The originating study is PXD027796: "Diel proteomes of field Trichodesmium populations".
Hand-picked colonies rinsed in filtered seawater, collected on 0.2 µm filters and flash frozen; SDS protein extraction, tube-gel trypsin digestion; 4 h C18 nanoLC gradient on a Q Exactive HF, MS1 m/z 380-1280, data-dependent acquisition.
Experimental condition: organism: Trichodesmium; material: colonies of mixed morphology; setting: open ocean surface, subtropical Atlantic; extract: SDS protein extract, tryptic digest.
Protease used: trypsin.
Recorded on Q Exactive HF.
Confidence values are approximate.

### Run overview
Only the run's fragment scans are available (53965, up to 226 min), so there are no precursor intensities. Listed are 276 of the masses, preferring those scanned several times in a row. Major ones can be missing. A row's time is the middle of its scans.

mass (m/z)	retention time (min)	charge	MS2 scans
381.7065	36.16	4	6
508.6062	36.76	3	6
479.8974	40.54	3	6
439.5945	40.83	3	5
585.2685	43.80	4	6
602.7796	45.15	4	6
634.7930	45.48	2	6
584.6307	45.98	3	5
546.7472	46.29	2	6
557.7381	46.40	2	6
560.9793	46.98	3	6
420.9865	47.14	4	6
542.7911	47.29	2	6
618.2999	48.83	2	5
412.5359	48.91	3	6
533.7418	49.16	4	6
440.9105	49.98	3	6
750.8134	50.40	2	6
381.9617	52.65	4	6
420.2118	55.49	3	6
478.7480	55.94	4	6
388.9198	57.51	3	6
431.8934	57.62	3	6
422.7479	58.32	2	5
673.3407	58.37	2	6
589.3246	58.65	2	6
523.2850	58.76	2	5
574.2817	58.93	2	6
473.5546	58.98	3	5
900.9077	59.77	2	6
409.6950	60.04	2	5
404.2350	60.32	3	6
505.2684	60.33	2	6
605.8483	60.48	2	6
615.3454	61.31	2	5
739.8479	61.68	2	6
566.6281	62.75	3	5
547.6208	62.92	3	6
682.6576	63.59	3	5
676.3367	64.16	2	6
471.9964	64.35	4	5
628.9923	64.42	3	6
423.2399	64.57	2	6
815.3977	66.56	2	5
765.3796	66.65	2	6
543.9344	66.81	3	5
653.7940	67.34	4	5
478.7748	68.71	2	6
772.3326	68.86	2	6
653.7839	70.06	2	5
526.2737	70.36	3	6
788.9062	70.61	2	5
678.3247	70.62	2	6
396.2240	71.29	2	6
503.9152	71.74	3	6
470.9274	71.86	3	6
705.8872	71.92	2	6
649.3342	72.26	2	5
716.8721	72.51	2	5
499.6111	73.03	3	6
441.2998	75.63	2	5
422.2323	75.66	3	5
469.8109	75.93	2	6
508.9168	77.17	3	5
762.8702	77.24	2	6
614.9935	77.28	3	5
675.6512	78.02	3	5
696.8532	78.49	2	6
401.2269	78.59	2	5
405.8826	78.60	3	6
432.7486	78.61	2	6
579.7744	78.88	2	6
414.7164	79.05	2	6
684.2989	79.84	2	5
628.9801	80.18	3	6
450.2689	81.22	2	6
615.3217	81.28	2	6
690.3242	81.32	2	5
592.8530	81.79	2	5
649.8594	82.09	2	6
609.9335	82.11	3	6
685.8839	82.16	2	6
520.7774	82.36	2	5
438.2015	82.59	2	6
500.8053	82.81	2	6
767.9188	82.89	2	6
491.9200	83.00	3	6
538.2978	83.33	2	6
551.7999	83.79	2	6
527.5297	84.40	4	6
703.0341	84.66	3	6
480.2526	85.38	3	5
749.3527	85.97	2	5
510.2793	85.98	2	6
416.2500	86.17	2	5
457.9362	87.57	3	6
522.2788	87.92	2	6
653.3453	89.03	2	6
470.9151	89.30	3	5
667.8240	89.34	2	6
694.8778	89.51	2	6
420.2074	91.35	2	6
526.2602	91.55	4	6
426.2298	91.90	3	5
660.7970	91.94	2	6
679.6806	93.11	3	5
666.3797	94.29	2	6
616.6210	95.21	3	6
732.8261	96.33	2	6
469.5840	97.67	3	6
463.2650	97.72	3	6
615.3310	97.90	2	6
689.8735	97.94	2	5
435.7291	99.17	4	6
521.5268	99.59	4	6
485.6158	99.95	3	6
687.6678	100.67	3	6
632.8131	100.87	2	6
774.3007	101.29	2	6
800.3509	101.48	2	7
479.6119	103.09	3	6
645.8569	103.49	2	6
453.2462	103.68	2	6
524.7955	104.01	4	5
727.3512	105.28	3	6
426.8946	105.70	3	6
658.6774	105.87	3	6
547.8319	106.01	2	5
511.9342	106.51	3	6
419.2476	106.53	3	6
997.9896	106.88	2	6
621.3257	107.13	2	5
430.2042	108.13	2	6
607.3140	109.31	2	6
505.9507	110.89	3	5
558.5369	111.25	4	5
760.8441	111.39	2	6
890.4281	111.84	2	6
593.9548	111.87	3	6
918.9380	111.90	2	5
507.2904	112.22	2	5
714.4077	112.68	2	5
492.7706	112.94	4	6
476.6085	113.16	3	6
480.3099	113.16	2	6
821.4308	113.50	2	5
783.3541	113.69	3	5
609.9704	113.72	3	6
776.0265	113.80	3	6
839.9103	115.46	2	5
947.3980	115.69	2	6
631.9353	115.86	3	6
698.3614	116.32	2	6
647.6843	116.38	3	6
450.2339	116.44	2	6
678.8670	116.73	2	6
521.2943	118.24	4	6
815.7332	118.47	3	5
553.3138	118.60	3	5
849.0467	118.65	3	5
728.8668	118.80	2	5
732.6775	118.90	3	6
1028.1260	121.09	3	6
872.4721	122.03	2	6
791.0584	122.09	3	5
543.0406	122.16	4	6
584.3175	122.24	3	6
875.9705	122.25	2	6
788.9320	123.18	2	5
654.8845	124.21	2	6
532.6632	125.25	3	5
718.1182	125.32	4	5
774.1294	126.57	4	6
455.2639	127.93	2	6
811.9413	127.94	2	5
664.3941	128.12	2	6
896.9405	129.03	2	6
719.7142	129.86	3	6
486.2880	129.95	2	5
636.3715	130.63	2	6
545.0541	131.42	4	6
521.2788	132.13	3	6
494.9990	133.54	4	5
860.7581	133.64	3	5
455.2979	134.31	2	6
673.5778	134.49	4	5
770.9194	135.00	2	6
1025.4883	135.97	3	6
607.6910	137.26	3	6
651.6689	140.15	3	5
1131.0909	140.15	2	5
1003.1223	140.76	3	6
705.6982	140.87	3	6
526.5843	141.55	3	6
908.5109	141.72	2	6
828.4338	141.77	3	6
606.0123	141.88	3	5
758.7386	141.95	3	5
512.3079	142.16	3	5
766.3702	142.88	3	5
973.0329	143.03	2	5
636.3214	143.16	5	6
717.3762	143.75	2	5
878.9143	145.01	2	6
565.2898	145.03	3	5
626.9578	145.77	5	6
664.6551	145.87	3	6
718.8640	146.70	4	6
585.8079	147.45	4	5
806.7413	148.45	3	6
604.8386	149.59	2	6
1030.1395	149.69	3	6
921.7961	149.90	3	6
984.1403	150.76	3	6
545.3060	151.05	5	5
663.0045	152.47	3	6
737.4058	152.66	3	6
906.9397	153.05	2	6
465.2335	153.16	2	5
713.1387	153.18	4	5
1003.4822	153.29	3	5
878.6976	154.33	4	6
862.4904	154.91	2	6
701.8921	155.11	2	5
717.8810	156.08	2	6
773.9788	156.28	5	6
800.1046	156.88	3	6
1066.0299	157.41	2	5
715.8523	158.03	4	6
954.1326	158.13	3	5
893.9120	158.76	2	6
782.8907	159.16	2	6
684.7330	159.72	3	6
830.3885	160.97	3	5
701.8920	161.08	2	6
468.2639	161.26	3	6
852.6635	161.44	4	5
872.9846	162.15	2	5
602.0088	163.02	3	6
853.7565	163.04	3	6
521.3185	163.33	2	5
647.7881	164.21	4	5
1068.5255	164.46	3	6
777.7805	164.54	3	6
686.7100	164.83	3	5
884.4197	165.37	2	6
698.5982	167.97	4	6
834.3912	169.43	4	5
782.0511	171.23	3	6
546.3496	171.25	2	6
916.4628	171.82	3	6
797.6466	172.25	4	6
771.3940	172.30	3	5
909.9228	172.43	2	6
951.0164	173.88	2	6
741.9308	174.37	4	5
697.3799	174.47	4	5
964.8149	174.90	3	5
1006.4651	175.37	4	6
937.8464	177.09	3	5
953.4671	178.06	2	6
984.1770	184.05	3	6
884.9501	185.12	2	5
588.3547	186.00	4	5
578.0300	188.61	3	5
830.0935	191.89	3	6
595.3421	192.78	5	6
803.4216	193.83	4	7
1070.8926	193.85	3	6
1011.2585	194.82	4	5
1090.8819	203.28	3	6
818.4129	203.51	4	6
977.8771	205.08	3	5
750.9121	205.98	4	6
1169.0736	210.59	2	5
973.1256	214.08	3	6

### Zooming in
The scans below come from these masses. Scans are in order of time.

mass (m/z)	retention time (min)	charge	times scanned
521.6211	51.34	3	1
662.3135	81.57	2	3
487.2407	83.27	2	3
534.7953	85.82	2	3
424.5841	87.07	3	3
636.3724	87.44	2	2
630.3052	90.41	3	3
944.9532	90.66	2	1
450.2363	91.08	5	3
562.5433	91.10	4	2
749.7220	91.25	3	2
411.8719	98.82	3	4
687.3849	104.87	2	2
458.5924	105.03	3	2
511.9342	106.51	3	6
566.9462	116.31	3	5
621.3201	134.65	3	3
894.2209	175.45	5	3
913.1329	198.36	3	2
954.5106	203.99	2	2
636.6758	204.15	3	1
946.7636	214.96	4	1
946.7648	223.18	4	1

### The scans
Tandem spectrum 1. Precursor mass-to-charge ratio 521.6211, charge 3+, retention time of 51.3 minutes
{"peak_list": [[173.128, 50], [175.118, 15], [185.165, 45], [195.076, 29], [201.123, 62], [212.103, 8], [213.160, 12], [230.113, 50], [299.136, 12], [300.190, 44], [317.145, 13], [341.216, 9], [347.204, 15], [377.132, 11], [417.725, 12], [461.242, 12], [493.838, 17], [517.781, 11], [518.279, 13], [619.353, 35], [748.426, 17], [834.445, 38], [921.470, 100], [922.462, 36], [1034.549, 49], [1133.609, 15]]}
Best hit: TQSLVISSQSK(cam)TAR, probability 75%; else something else, probability 25%
Labelled peaks: [(921.470, "y8"), (201.123, "int. SL"), (173.128, "int. SL-CO"), (230.113, "b2"), (1034.549, "y9"), (185.165, "int. LV-CO"), (300.190, "int. SLV"), (834.445, "y7"), (619.353, "y5"), (1133.609, "y10"), (347.204, "y3"), (175.118, "y1"), (317.145, "b3"), (518.279, "y9(2+) isotope"), (299.136, "b3-H2O"), (213.160, "int. LV"), (417.725, "y7(2+)"), (461.242, "y8(2+)"), (517.781, "y9(2+)"), (212.103, "b2-H2O")]

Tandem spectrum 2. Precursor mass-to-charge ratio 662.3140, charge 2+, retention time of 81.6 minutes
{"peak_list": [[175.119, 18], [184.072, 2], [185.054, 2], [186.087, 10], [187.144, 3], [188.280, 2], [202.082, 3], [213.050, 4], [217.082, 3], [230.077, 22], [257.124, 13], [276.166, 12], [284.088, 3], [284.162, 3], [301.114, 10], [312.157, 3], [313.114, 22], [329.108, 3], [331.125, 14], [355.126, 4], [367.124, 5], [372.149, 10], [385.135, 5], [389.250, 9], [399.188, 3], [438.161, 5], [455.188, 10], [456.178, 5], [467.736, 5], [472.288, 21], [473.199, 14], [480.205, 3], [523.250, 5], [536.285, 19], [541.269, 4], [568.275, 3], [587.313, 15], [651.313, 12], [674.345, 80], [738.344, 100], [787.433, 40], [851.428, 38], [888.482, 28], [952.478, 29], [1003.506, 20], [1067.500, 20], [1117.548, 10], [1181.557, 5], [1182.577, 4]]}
Best hit: AANDTISDM(ox)LTR, probability 99%
Labelled peaks: [(738.344, "y6"), (674.345, "y6-CH4SO"), (787.433, "y7-CH4SO"), (851.428, "y7"), (952.478, "y8"), (888.482, "y8-CH4SO"), (230.077, "int. ND"), (313.114, "int. NDT-H2O"), (472.288, "y4-CH4SO"), (1067.500, "y9"), (1003.506, "y9-CH4SO"), (536.285, "y4"), (175.119, "y1"), (587.313, "y5-CH4SO"), (331.125, "int. NDT"), (473.199, "b5"), (257.124, "b3"), (651.313, "y5"), (276.166, "y2"), (186.087, "int. AN"), (1117.548, "y10-CH4SO"), (372.149, "b4"), (301.114, "int. AND"), (455.188, "b5-H2O"), (389.250, "y3"), (467.736, "y8-H2O(2+)"), (355.126, "b4-NH3"), (568.275, "b6-H2O"), (202.082, "int. ND-CO"), (217.082, "int. DT")]

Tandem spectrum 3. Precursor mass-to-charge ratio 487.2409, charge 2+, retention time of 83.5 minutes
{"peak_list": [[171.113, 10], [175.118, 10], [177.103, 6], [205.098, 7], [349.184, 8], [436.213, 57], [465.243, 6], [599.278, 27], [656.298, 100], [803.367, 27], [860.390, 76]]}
Best hit: LGFGYSSSR, probability 99%
Labelled peaks: [(656.298, "y6"), (860.390, "y8"), (436.213, "y4"), (803.367, "y7"), (599.278, "y5"), (171.113, "b2"), (175.118, "y1"), (349.184, "y3"), (205.098, "int. GF"), (177.103, "int. GF-CO")]

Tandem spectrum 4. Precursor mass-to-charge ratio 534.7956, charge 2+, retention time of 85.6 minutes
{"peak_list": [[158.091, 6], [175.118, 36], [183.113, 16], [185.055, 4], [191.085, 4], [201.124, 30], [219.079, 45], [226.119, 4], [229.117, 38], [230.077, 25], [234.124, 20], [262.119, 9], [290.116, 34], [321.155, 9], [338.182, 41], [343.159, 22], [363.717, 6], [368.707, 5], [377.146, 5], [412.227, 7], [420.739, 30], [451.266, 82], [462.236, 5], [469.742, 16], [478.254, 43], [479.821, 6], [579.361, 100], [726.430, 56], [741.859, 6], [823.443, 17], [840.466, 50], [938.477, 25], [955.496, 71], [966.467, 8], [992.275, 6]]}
Best hit: IDNFKIYR, probability 99%
Labelled peaks: [(579.361, "y4"), (451.266, "y3"), (955.496, "y7"), (726.430, "y5"), (840.466, "y6"), (478.254, "y7(2+)"), (338.182, "y2"), (229.117, "b2"), (175.118, "y1"), (201.124, "a2"), (420.739, "y6(2+)"), (230.077, "int. DN"), (938.477, "y7-NH3"), (343.159, "b3"), (234.124, "int. NF-CO"), (823.443, "y6-NH3"), (469.742, "y7-NH3(2+)"), (321.155, "y2-NH3"), (262.119, "int. NF"), (412.227, "y6-NH3(2+)"), (363.717, "y5(2+)"), (158.091, "y1-NH3"), (377.146, "int. DNF")]

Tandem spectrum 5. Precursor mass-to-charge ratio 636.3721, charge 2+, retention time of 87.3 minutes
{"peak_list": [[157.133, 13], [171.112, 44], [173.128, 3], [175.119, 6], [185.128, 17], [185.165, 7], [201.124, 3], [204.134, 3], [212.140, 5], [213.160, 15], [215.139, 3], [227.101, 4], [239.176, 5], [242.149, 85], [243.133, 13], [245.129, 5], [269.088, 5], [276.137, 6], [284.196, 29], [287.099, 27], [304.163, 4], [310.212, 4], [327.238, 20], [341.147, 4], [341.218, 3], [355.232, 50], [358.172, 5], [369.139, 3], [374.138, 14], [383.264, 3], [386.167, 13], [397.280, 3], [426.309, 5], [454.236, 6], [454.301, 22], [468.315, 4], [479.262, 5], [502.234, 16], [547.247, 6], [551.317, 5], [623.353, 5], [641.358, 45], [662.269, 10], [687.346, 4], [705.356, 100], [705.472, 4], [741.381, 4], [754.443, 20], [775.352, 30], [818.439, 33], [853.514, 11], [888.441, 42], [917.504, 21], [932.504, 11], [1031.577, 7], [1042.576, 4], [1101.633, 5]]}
Best hit: AVALVIPEM(ox)KGK, probability 99%
Labelled peaks: [(705.356, "y6"), (242.149, "b3"), (355.232, "b4"), (641.358, "y6-CH4SO"), (171.112, "b2"), (818.439, "y7"), (284.196, "int. VAL"), (454.301, "b5"), (917.504, "y8"), (327.238, "a4"), (754.443, "y7-CH4SO"), (185.128, "int. AL"), (502.234, "int. PEM(ox)K"), (213.160, "int. LV"), (374.138, "int. PEM(ox)"), (157.133, "int. AL-CO"), (853.514, "y8-CH4SO"), (185.165, "int. LV-CO"), (276.137, "int. M(ox)K"), (479.262, "y4"), (551.317, "y10(2+)"), (1101.633, "y10"), (687.346, "y6-H2O"), (227.101, "int. PE"), (310.212, "int. VIP"), (383.264, "int. VALV"), (397.280, "int. ALVI"), (204.134, "y2")]

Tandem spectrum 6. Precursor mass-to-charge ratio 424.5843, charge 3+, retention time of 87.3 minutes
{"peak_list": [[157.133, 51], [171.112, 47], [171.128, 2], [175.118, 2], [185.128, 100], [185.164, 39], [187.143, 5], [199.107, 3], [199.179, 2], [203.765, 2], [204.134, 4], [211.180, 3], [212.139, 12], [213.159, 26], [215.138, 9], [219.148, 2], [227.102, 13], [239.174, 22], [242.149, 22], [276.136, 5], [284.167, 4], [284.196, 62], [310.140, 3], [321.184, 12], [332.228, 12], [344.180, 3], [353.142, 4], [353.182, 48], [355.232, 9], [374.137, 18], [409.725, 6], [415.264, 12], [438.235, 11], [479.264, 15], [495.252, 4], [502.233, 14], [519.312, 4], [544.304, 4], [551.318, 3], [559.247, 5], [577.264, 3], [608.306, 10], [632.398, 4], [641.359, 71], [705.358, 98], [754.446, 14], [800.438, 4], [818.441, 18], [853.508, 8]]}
The same neutral mass as scan 5, in a different charge state and at about the same time. The peaks in common include scan 5's b2, b3, b4, y2, y4, y6, y7 and y10(2+).
Best hit: AVALVIPEM(ox)KGK, probability 99%
Labelled peaks: [(705.358, "y6"), (641.359, "y6-CH4SO"), (284.196, "int. VAL"), (353.182, "y6(2+)"), (171.112, "b2"), (242.149, "b3"), (818.441, "y7"), (374.137, "int. PEM(ox)"), (479.264, "y4"), (502.233, "int. PEM(ox)K"), (754.446, "y7-CH4SO"), (332.228, "y3"), (321.184, "y6-CH4SO(2+)"), (415.264, "y4-CH4SO"), (608.306, "y5"), (355.232, "b4"), (853.508, "y8-CH4SO"), (409.725, "y7(2+)"), (544.304, "y5-CH4SO"), (204.134, "y2"), (800.438, "y7-H2O"), (551.318, "y10(2+)"), (344.180, "y6-H2O(2+)")]

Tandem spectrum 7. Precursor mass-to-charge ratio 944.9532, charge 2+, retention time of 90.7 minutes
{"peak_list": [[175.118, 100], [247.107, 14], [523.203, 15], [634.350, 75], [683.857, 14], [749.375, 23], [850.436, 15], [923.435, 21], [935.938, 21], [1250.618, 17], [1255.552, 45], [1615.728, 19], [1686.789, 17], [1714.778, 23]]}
Best hit: YTEEVSQFRDSTTAVR, probability 90%
Labelled peaks: [(175.118, "y1"), (634.350, "y6"), (1255.552, "b10"), (1714.778, "b15"), (749.375, "y7"), (935.938, "precursor-H2O(2+)"), (1615.728, "b14"), (1686.789, "a15"), (1250.618, "y11-NH3"), (523.203, "b4"), (683.857, "y12(2+)"), (247.107, "b2-H2O")]

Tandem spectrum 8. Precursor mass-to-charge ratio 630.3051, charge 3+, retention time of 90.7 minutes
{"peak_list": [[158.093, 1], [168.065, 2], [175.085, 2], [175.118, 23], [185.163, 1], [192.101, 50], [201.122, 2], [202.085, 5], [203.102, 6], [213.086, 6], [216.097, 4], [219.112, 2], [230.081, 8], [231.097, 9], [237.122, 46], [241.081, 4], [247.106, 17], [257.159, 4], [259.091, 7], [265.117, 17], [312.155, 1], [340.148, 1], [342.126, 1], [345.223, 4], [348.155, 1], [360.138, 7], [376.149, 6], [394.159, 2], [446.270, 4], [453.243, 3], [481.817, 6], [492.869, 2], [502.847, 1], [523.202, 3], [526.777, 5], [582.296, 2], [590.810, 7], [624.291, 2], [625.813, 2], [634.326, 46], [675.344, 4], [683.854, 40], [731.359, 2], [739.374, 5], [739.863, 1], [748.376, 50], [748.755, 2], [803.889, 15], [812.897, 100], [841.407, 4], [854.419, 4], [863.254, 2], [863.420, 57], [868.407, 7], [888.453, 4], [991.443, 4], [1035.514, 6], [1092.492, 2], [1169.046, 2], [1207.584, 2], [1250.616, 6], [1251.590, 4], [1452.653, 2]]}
The same neutral mass as scan 7, at another charge and at about the same time. Shared peaks include that scan's b4, y1 and y12(2+).
Best hit: YTEEVSQFRDSTTAVR, probability 99%
Labelled peaks: [(812.897, "y14(2+)"), (863.420, "y15(2+)"), (748.376, "y13(2+)"), (237.122, "a2"), (634.326, "y11(2+)"), (683.854, "y12(2+)"), (175.118, "y1"), (265.117, "b2"), (247.106, "b2-H2O"), (803.889, "y14-H2O(2+)"), (231.097, "int. TE"), (360.138, "int. TEE"), (259.091, "int. EE"), (590.810, "y10(2+)"), (1035.514, "y9-NH3"), (1250.616, "y11-NH3"), (203.102, "int. TT"), (376.149, "b3-H2O"), (213.086, "int. TE-H2O"), (526.777, "y9(2+)"), (739.374, "y13-H2O(2+)"), (854.419, "y15-H2O(2+)"), (241.081, "int. EE-H2O"), (675.344, "y12-NH3(2+)"), (888.453, "y8-NH3"), (257.159, "y2-NH3"), (446.270, "y4"), (216.097, "int. SQ"), (345.223, "y3"), (523.202, "b4"), (453.243, "y8(2+)"), (394.159, "b3"), (731.359, "y7-H2O"), (582.296, "y10-NH3(2+)"), (625.813, "y11-NH3(2+)"), (342.126, "int. TEE-H2O"), (739.863, "y13-NH3(2+)"), (158.093, "y1-NH3")]

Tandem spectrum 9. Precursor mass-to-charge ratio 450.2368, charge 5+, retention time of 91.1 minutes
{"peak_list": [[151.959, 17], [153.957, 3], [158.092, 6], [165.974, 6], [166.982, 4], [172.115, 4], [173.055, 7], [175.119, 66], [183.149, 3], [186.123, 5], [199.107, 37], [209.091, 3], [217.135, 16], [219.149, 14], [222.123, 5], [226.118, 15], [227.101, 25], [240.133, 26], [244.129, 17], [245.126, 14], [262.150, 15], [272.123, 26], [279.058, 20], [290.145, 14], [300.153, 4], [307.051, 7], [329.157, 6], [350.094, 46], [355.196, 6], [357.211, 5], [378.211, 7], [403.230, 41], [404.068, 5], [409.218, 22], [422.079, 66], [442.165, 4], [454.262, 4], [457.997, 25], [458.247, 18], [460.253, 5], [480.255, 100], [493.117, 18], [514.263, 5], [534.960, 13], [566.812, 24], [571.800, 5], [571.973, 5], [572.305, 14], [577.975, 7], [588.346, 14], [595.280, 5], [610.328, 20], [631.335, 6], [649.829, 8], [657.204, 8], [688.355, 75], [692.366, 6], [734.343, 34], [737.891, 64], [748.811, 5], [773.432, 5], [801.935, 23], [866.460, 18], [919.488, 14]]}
Best hit: DGVFPEKVNEGRPYAGKIDR, probability 99%
Labelled peaks: [(688.355, "y12(2+)"), (175.119, "y1"), (737.891, "y13(2+)"), (403.230, "y3"), (199.107, "int. PE-CO"), (272.123, "b3"), (227.101, "int. PE"), (566.812, "y10(2+)"), (801.935, "y14(2+)"), (610.328, "y16(3+)"), (866.460, "y15(2+)"), (244.129, "a3"), (290.145, "y2"), (919.488, "y8"), (245.126, "int. FP"), (588.346, "y5"), (534.960, "y14(3+)"), (173.055, "b2"), (577.975, "y15(3+)"), (378.211, "y10(3+)"), (692.366, "y18(3+)"), (355.196, "int. PEK"), (631.335, "y11(2+)"), (158.092, "y1-NH3"), (460.253, "y8(2+)"), (186.123, "int. GK"), (357.211, "int. EKV"), (454.262, "int. PEKV"), (209.091, "int. PE-H2O")]

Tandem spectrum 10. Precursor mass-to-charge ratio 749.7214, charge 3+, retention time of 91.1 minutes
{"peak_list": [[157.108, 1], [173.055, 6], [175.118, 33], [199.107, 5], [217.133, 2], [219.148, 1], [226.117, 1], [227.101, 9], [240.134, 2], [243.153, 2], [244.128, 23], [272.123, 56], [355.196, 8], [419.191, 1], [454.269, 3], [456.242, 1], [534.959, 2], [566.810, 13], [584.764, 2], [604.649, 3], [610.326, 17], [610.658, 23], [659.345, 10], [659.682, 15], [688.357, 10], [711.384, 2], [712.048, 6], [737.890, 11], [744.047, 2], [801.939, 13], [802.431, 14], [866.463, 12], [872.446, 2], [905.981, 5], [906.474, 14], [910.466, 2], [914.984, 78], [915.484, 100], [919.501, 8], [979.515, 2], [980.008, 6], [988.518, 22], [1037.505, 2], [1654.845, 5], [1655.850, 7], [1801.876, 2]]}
Same neutral mass as scan 9, in a different charge state and at about the same time. Shared peaks include scan 9's b3, y1, y8, y10(2+), y12(2+), y13(2+), y14(2+) and y15(2+).
Best hit: DGVFPEKVNEGRPYAGKIDR, probability 99%
Labelled peaks: [(915.484, "y16(2+) isotope"), (914.984, "y16(2+)"), (272.123, "b3"), (175.118, "y1"), (244.128, "a3"), (988.518, "y17(2+)"), (659.682, "y17(3+) isotope"), (906.474, "y16-NH3(2+)"), (566.810, "y10(2+)"), (801.939, "y14(2+)"), (866.463, "y15(2+)"), (737.890, "y13(2+)"), (688.357, "y12(2+)"), (659.345, "y17(3+)"), (227.101, "int. PE"), (919.501, "y8"), (355.196, "int. PEK"), (173.055, "b2"), (980.008, "y17-NH3(2+)"), (905.981, "y16-H2O(2+)"), (199.107, "int. PE-CO"), (744.047, "precursor-NH3(3+)"), (872.446, "b8"), (979.515, "b18(2+)"), (419.191, "b4"), (157.108, "y1-H2O")]

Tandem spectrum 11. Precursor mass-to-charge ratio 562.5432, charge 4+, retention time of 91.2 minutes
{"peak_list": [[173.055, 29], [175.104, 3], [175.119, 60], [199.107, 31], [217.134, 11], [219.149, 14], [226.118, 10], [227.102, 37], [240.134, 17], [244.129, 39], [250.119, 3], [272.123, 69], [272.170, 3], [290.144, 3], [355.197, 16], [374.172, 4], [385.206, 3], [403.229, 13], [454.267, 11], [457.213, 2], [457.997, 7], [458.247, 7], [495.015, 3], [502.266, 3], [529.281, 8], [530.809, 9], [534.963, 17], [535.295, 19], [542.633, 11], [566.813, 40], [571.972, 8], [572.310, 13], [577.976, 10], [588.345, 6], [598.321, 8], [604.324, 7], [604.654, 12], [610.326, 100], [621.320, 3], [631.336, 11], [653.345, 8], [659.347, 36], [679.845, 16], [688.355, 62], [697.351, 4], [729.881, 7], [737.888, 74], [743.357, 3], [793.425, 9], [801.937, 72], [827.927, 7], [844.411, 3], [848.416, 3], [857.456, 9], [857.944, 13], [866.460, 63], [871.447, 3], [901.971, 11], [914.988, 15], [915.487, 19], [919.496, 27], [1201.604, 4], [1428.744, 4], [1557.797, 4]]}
The same neutral mass as scan 10, in a different charge state and at about the same time. The peaks in common include that scan's y8, y10(2+), y12(2+), y13(2+), y14(2+), y15(2+), y16(2+) and y17(3+).
Best hit: DGVFPEKVNEGRPYAGKIDR, probability 99%
Labelled peaks: [(610.326, "y16(3+)"), (737.888, "y13(2+)"), (801.937, "y14(2+)"), (272.123, "b3"), (866.460, "y15(2+)"), (688.355, "y12(2+)"), (175.119, "y1"), (566.813, "y10(2+)"), (244.129, "a3"), (227.102, "int. PE"), (659.347, "y17(3+)"), (199.107, "int. PE-CO"), (173.055, "b2"), (919.496, "y8"), (915.487, "y16(2+) isotope"), (535.295, "y14(3+) isotope"), (534.963, "y14(3+)"), (355.197, "int. PEK"), (679.845, "y12-NH3(2+)"), (914.988, "y16(2+)"), (857.944, "y15-NH3(2+)"), (403.229, "y3"), (631.336, "y11(2+)"), (454.267, "int. PEKV"), (577.976, "y15(3+)"), (793.425, "y14-NH3(2+)"), (857.456, "y15-H2O(2+)"), (653.345, "b18(3+)"), (588.345, "y5"), (697.351, "int. PEKVNE"), (374.172, "int. FPE"), (290.144, "y2"), (502.266, "int. FPEK"), (457.213, "int. NEGR")]

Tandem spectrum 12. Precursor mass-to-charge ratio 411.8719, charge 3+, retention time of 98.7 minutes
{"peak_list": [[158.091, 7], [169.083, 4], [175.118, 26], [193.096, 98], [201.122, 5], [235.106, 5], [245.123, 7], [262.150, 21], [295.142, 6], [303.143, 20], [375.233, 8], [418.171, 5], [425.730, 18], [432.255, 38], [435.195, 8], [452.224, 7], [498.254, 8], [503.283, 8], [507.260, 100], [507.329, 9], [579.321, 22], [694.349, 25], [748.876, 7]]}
Best hit: GYYRDFGLSR, probability 99%
Labelled peaks: [(507.260, "y8(2+)"), (193.096, "a2"), (432.255, "y4"), (175.118, "y1"), (694.349, "y6"), (579.321, "y5"), (262.150, "y2"), (425.730, "y7(2+)"), (498.254, "y8-H2O(2+)"), (435.195, "int. YRD"), (375.233, "y3"), (158.091, "y1-NH3"), (245.123, "y2-NH3"), (201.122, "int. LS")]

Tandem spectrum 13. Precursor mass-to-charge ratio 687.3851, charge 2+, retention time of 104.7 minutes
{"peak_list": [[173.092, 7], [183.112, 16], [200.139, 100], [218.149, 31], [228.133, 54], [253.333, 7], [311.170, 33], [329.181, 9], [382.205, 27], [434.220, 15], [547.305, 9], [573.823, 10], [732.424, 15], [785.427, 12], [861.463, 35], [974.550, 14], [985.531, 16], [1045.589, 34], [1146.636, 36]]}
Best hit: NLTALEGKISEAK, probability 99%
Labelled peaks: [(200.139, "a2"), (228.133, "b2"), (1146.636, "y11"), (861.463, "y8"), (1045.589, "y10"), (311.170, "b3-H2O"), (218.149, "y2"), (382.205, "b4-H2O"), (434.220, "y4"), (732.424, "y7"), (974.550, "y9"), (573.823, "y11(2+)"), (329.181, "b3"), (547.305, "y5"), (173.092, "int. TA")]

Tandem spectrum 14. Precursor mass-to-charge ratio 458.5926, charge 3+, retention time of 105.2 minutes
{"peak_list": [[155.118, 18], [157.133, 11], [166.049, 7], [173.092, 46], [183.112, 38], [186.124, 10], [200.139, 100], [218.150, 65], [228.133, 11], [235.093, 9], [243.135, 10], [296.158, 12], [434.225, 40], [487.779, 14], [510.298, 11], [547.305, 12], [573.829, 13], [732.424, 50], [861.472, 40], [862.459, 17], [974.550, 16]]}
The same neutral mass as scan 13, in a different charge state and at about the same time. Recurring here: that scan's b2, y2, y4, y5, y7, y8, y9 and y11(2+).
Best hit: NLTALEGKISEAK, probability 99%
Labelled peaks: [(200.139, "a2"), (218.150, "y2"), (732.424, "y7"), (173.092, "int. TA"), (861.472, "y8"), (434.225, "y4"), (974.550, "y9"), (487.779, "y9(2+)"), (573.829, "y11(2+)"), (547.305, "y5"), (228.133, "b2"), (186.124, "int. GK"), (243.135, "int. LE")]

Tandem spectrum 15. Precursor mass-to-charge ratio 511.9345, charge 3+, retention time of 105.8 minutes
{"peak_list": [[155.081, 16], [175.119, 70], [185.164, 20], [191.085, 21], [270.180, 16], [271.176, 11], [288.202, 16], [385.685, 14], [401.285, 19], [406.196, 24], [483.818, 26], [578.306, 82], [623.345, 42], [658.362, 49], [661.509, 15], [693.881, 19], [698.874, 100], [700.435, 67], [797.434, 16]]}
Best hit: unidentified

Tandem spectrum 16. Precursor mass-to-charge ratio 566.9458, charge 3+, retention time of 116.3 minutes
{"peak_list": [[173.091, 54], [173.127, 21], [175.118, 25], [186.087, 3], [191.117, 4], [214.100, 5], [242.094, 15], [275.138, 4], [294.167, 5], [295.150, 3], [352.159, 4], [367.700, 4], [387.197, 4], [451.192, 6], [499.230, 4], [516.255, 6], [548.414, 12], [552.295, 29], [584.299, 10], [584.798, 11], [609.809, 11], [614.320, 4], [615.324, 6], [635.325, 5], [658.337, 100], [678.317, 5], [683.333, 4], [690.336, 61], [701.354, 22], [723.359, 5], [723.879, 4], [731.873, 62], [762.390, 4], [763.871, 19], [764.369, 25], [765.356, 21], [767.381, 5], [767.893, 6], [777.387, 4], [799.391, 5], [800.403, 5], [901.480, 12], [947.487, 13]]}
Best hit: TAFPDRFVSGGIM(ox)ER, probability 99%
Labelled peaks: [(658.337, "y12-CH4SO(2+)"), (731.873, "y13-CH4SO(2+)"), (690.336, "y12(2+)"), (173.091, "b2"), (552.295, "y10-CH4SO(2+)"), (175.118, "y1"), (764.369, "y13(2+) isotope"), (701.354, "y7-CH4SO"), (765.356, "y7"), (763.871, "y13(2+)"), (947.487, "y9-CH4SO"), (584.798, "y10(2+) isotope"), (584.299, "y10(2+)"), (451.192, "y3"), (516.255, "int. FPDR"), (615.324, "int. PDRFV"), (678.317, "y6"), (799.391, "y14(2+)"), (614.320, "y6-CH4SO"), (387.197, "y3-CH4SO")]

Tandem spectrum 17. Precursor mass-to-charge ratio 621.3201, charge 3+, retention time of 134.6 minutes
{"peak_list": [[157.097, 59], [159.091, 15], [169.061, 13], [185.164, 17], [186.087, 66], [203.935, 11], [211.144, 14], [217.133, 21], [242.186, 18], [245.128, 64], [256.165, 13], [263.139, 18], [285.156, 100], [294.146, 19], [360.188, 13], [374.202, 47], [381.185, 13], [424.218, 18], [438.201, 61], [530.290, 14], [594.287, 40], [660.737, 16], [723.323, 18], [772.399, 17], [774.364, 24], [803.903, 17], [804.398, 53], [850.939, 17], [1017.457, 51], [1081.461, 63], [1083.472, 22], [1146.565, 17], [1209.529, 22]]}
Best hit: VGVGQVIKGWDEGVGSM(ox)K, probability 90%
Labelled peaks: [(285.156, "int. VGQ"), (1081.461, "y10"), (438.201, "y4"), (157.097, "b2"), (1017.457, "y10-CH4SO"), (374.202, "y4-CH4SO"), (594.287, "y6"), (774.364, "y8-CH4SO"), (294.146, "y2"), (424.218, "b5-NH3"), (723.323, "y7"), (803.903, "y15(2+)"), (159.091, "imm(W)"), (530.290, "y6-CH4SO"), (381.185, "y3"), (256.165, "b3")]

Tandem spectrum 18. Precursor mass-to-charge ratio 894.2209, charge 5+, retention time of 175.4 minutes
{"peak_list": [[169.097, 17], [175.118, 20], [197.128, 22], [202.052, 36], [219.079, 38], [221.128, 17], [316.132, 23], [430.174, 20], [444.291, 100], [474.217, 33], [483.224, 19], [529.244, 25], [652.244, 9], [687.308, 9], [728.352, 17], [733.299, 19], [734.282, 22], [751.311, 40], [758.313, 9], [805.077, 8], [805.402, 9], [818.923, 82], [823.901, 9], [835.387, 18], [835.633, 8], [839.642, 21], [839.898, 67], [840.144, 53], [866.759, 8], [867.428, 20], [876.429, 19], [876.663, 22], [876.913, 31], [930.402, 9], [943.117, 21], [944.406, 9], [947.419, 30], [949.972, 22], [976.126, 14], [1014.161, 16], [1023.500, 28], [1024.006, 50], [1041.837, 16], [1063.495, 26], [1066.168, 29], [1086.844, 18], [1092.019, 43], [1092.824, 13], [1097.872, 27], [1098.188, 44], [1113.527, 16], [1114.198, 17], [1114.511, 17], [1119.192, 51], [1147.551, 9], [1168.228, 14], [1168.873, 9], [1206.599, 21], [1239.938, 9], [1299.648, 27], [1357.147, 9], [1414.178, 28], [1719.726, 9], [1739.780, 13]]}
Best hit: AM(ox)FNDGVLTFPAMN(deam)VNDADTKHFFDNRYGTGQSTLDGIIR with an M+1 precursor, probability 20%; else AM(ox)FNDGVLTFPAMNVN(deam)DADTKHFFDNRYGTGQSTLDGIIR with an M+1 precursor, probability 20%; else AM(ox)FNDGVLTFPAMNVNDADTKHFFDN(deam)RYGTGQSTLDGIIR with an M+1 precursor, probability 15%; else something else, probability 45%
Labelled peaks, taking the likeliest candidate: [(751.311, "b7"), (219.079, "b2"), (947.419, "b9-H2O"), (734.282, "b7-NH3"), (175.118, "y1"), (733.299, "b7-H2O"), (1739.780, "b16"), (652.244, "b6"), (687.308, "b7-CH4SO")]

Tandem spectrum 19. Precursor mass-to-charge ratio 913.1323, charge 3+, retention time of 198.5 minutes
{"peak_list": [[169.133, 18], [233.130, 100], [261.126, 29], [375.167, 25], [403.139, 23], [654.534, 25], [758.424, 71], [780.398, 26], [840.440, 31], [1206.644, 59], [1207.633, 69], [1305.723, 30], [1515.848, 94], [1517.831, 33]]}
Best hit: M(ox)INANFLADTDPLVAEIIQKEYGR, probability 75%; else M(ox)INANFLADTDPLVAELIQKEYGR, probability 10%
The sequence fits with Ile and with Leu.
Labelled peaks, taking the likeliest candidate: [(233.130, "a2"), (1515.848, "y13"), (758.424, "y13(2+)"), (1206.644, "y10"), (1305.723, "y11"), (261.126, "b2"), (780.398, "y6"), (375.167, "b3")]

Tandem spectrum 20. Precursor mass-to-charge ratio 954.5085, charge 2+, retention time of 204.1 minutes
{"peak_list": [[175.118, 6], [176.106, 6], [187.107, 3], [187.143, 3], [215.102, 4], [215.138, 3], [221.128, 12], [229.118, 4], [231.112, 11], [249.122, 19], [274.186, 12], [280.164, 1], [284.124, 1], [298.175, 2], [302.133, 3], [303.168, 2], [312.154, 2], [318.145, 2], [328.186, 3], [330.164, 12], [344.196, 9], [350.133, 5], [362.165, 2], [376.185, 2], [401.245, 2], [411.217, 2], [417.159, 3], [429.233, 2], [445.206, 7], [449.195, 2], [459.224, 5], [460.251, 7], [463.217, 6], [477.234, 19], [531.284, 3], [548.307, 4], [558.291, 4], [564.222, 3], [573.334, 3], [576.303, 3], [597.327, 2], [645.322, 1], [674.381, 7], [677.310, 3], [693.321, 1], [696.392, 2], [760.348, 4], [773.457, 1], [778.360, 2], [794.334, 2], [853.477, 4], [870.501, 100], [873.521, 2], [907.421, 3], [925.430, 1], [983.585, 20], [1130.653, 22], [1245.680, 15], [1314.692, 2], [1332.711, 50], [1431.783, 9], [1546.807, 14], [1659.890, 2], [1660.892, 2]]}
Best hit: FTIDVSDFIPVTLGEVR, probability 99%
Labelled peaks: [(870.501, "y8"), (1332.711, "y12"), (1130.653, "y10"), (983.585, "y9"), (249.122, "b2"), (477.234, "b4"), (1245.680, "y11"), (1546.807, "y14"), (221.128, "a2"), (274.186, "y2"), (330.164, "int. TID"), (231.112, "b2-H2O"), (344.196, "b3-H2O"), (1431.783, "y13"), (674.381, "y6"), (460.251, "y4"), (175.118, "y1"), (463.217, "int. SDFI"), (350.133, "int. SDF"), (459.224, "b4-H2O"), (215.102, "int. DV"), (853.477, "y8-NH3"), (558.291, "b5-H2O"), (548.307, "a5"), (760.348, "b7-H2O"), (229.118, "int. ID"), (187.107, "int. VS"), (573.334, "y5"), (576.303, "b5"), (187.143, "int. TI-CO"), (215.138, "int. TI"), (907.421, "b8-H2O"), (302.133, "int. DVS"), (417.159, "int. DVSD"), (328.186, "int. IDV"), (429.233, "int. TIDV"), (1660.892, "y15 isotope"), (778.360, "b7"), (1659.890, "y15"), (1314.692, "y12-H2O"), (298.175, "int. PVT"), (376.185, "int. DFI"), (312.154, "int. TID-H2O"), (925.430, "b8"), (284.124, "int. DVS-H2O"), (773.457, "y7"), (645.322, "b6-H2O"), (280.164, "int. PVT-H2O")]

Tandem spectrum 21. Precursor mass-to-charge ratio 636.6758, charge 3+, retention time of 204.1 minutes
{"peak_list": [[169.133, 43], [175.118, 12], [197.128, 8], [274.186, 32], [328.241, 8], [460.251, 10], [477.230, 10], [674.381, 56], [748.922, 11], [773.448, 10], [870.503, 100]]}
The same neutral mass as scan 20, at another charge and at about the same time. Recurring here: that scan's b4, y1, y2, y4, y6, y7 and y8.
Best hit: FTIDVSDFIPVTLGEVR, probability 90%
Labelled peaks: [(870.503, "y8"), (674.381, "y6"), (169.133, "int. PV-CO"), (274.186, "y2"), (175.118, "y1"), (477.230, "b4"), (460.251, "y4"), (773.448, "y7"), (197.128, "int. PV")]

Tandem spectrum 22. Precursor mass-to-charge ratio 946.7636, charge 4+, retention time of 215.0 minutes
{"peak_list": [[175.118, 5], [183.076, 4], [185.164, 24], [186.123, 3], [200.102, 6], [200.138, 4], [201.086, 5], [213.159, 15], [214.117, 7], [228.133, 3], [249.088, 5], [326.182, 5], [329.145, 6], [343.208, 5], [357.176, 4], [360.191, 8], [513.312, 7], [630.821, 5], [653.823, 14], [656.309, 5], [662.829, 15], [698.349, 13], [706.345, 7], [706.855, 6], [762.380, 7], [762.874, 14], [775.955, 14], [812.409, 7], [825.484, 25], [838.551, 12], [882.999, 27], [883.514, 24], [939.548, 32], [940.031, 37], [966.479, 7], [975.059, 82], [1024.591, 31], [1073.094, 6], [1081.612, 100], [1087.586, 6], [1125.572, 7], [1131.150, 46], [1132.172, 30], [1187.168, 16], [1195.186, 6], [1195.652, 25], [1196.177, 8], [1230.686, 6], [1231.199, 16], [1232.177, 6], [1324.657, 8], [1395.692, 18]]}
Best hit: IVM(ox)TPHLGASTAEAQVNVAIDVAEQIRDVLLGLPAR, probability 90%
Labelled peaks: [(1081.612, "y20(2+)"), (975.059, "y18(2+)"), (1131.150, "y21(2+)"), (939.548, "y17(2+)"), (1024.591, "y19(2+)"), (882.999, "y16(2+)"), (825.484, "y15(2+)"), (185.164, "a2"), (1395.692, "b14"), (662.829, "b13(2+)"), (213.159, "b2"), (653.823, "b13-H2O(2+)"), (775.955, "y14(2+)"), (698.349, "b14(2+)"), (838.551, "y8"), (360.191, "b3"), (1324.657, "b13"), (762.380, "b15(2+)"), (513.312, "y5"), (214.117, "int. VN"), (1230.686, "y23(2+)"), (200.102, "int. AQ"), (1195.186, "y22(2+)"), (1073.094, "y20-NH3(2+)"), (329.145, "int. EAQ"), (201.086, "int. AE"), (343.208, "y3"), (326.182, "y3-NH3"), (175.118, "y1"), (249.088, "int. M(ox)T"), (183.076, "int. AE-H2O"), (200.138, "int. QV-CO"), (228.133, "int. QV"), (186.123, "int. VN-CO")]

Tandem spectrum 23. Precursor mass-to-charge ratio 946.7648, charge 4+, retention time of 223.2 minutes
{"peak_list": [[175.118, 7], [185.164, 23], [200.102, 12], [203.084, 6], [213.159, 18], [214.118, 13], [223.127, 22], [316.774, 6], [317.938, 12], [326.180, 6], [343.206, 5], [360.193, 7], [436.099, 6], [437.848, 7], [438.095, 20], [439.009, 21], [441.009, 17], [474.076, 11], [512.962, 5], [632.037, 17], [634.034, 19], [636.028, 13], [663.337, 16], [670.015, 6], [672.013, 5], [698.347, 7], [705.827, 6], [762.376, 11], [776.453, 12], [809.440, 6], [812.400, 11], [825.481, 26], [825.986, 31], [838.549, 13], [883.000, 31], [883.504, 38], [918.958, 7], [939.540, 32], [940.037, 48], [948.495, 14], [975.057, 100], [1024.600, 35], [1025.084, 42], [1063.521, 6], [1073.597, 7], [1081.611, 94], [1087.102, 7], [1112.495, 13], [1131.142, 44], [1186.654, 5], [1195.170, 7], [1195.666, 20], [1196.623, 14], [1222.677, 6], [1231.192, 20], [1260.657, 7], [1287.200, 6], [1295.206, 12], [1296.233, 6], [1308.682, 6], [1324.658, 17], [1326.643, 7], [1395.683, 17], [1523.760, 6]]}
The same precursor as scan 22, but 8 min later. The peaks in common include that scan's y15(2+), y16(2+), y17(2+), y18(2+), y19(2+), y20(2+), y21(2+) and y22(2+).
Best hit: IVM(ox)TPHLGASTAEAQVNVAIDVAEQIRDVLLGLPAR, probability 90%
Labelled peaks: [(975.057, "y18(2+)"), (1081.611, "y20(2+)"), (940.037, "y17(2+) isotope"), (1131.142, "y21(2+)"), (883.504, "y16(2+) isotope"), (1024.600, "y19(2+)"), (939.540, "y17(2+)"), (825.986, "y15(2+) isotope"), (883.000, "y16(2+)"), (825.481, "y15(2+)"), (185.164, "a2"), (1195.666, "y22(2+) isotope"), (213.159, "b2"), (1324.658, "b13"), (1395.683, "b14"), (838.549, "y8"), (214.118, "int. VN"), (200.102, "int. AQ"), (1295.206, "y24(2+)"), (762.376, "b15(2+)"), (360.193, "b3"), (1195.170, "y22(2+)"), (1260.657, "b13-CH4SO"), (698.347, "b14(2+)"), (175.118, "y1"), (1523.760, "b15"), (326.180, "y3-NH3"), (1186.654, "y22-NH3(2+)"), (343.206, "y3")]

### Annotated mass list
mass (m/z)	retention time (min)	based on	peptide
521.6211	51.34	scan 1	TQSLVISSQSK(cam)TAR (uncertain)
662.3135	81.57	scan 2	AANDTISDM(ox)LTR
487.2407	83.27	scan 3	LGFGYSSSR
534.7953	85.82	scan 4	IDNFKIYR
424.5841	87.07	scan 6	AVALVIPEM(ox)KGK
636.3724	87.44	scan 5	AVALVIPEM(ox)KGK
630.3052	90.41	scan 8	YTEEVSQFRDSTTAVR
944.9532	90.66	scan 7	YTEEVSQFRDSTTAVR
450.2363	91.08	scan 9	DGVFPEKVNEGRPYAGKIDR
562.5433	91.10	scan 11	DGVFPEKVNEGRPYAGKIDR
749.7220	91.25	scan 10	DGVFPEKVNEGRPYAGKIDR
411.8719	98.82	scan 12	GYYRDFGLSR
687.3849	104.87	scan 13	NLTALEGKISEAK
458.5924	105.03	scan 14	NLTALEGKISEAK
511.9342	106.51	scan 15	no label
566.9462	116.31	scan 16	TAFPDRFVSGGIM(ox)ER
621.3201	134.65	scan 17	VGVGQVIKGWDEGVGSM(ox)K
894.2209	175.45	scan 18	AM(ox)FNDGVLTFPAMN(deam)VNDADTKHFFDNRYGTGQSTLDGIIR with an M+1 precursor (only a guess)
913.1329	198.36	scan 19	M(ox)INANFLADTDPLVAEIIQKEYGR (I or L uncertain)
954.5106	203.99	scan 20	FTIDVSDFIPVTLGEVR
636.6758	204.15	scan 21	FTIDVSDFIPVTLGEVR
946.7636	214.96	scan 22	IVM(ox)TPHLGASTAEAQVNVAIDVAEQIRDVLLGLPAR
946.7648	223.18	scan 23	IVM(ox)TPHLGASTAEAQVNVAIDVAEQIRDVLLGLPAR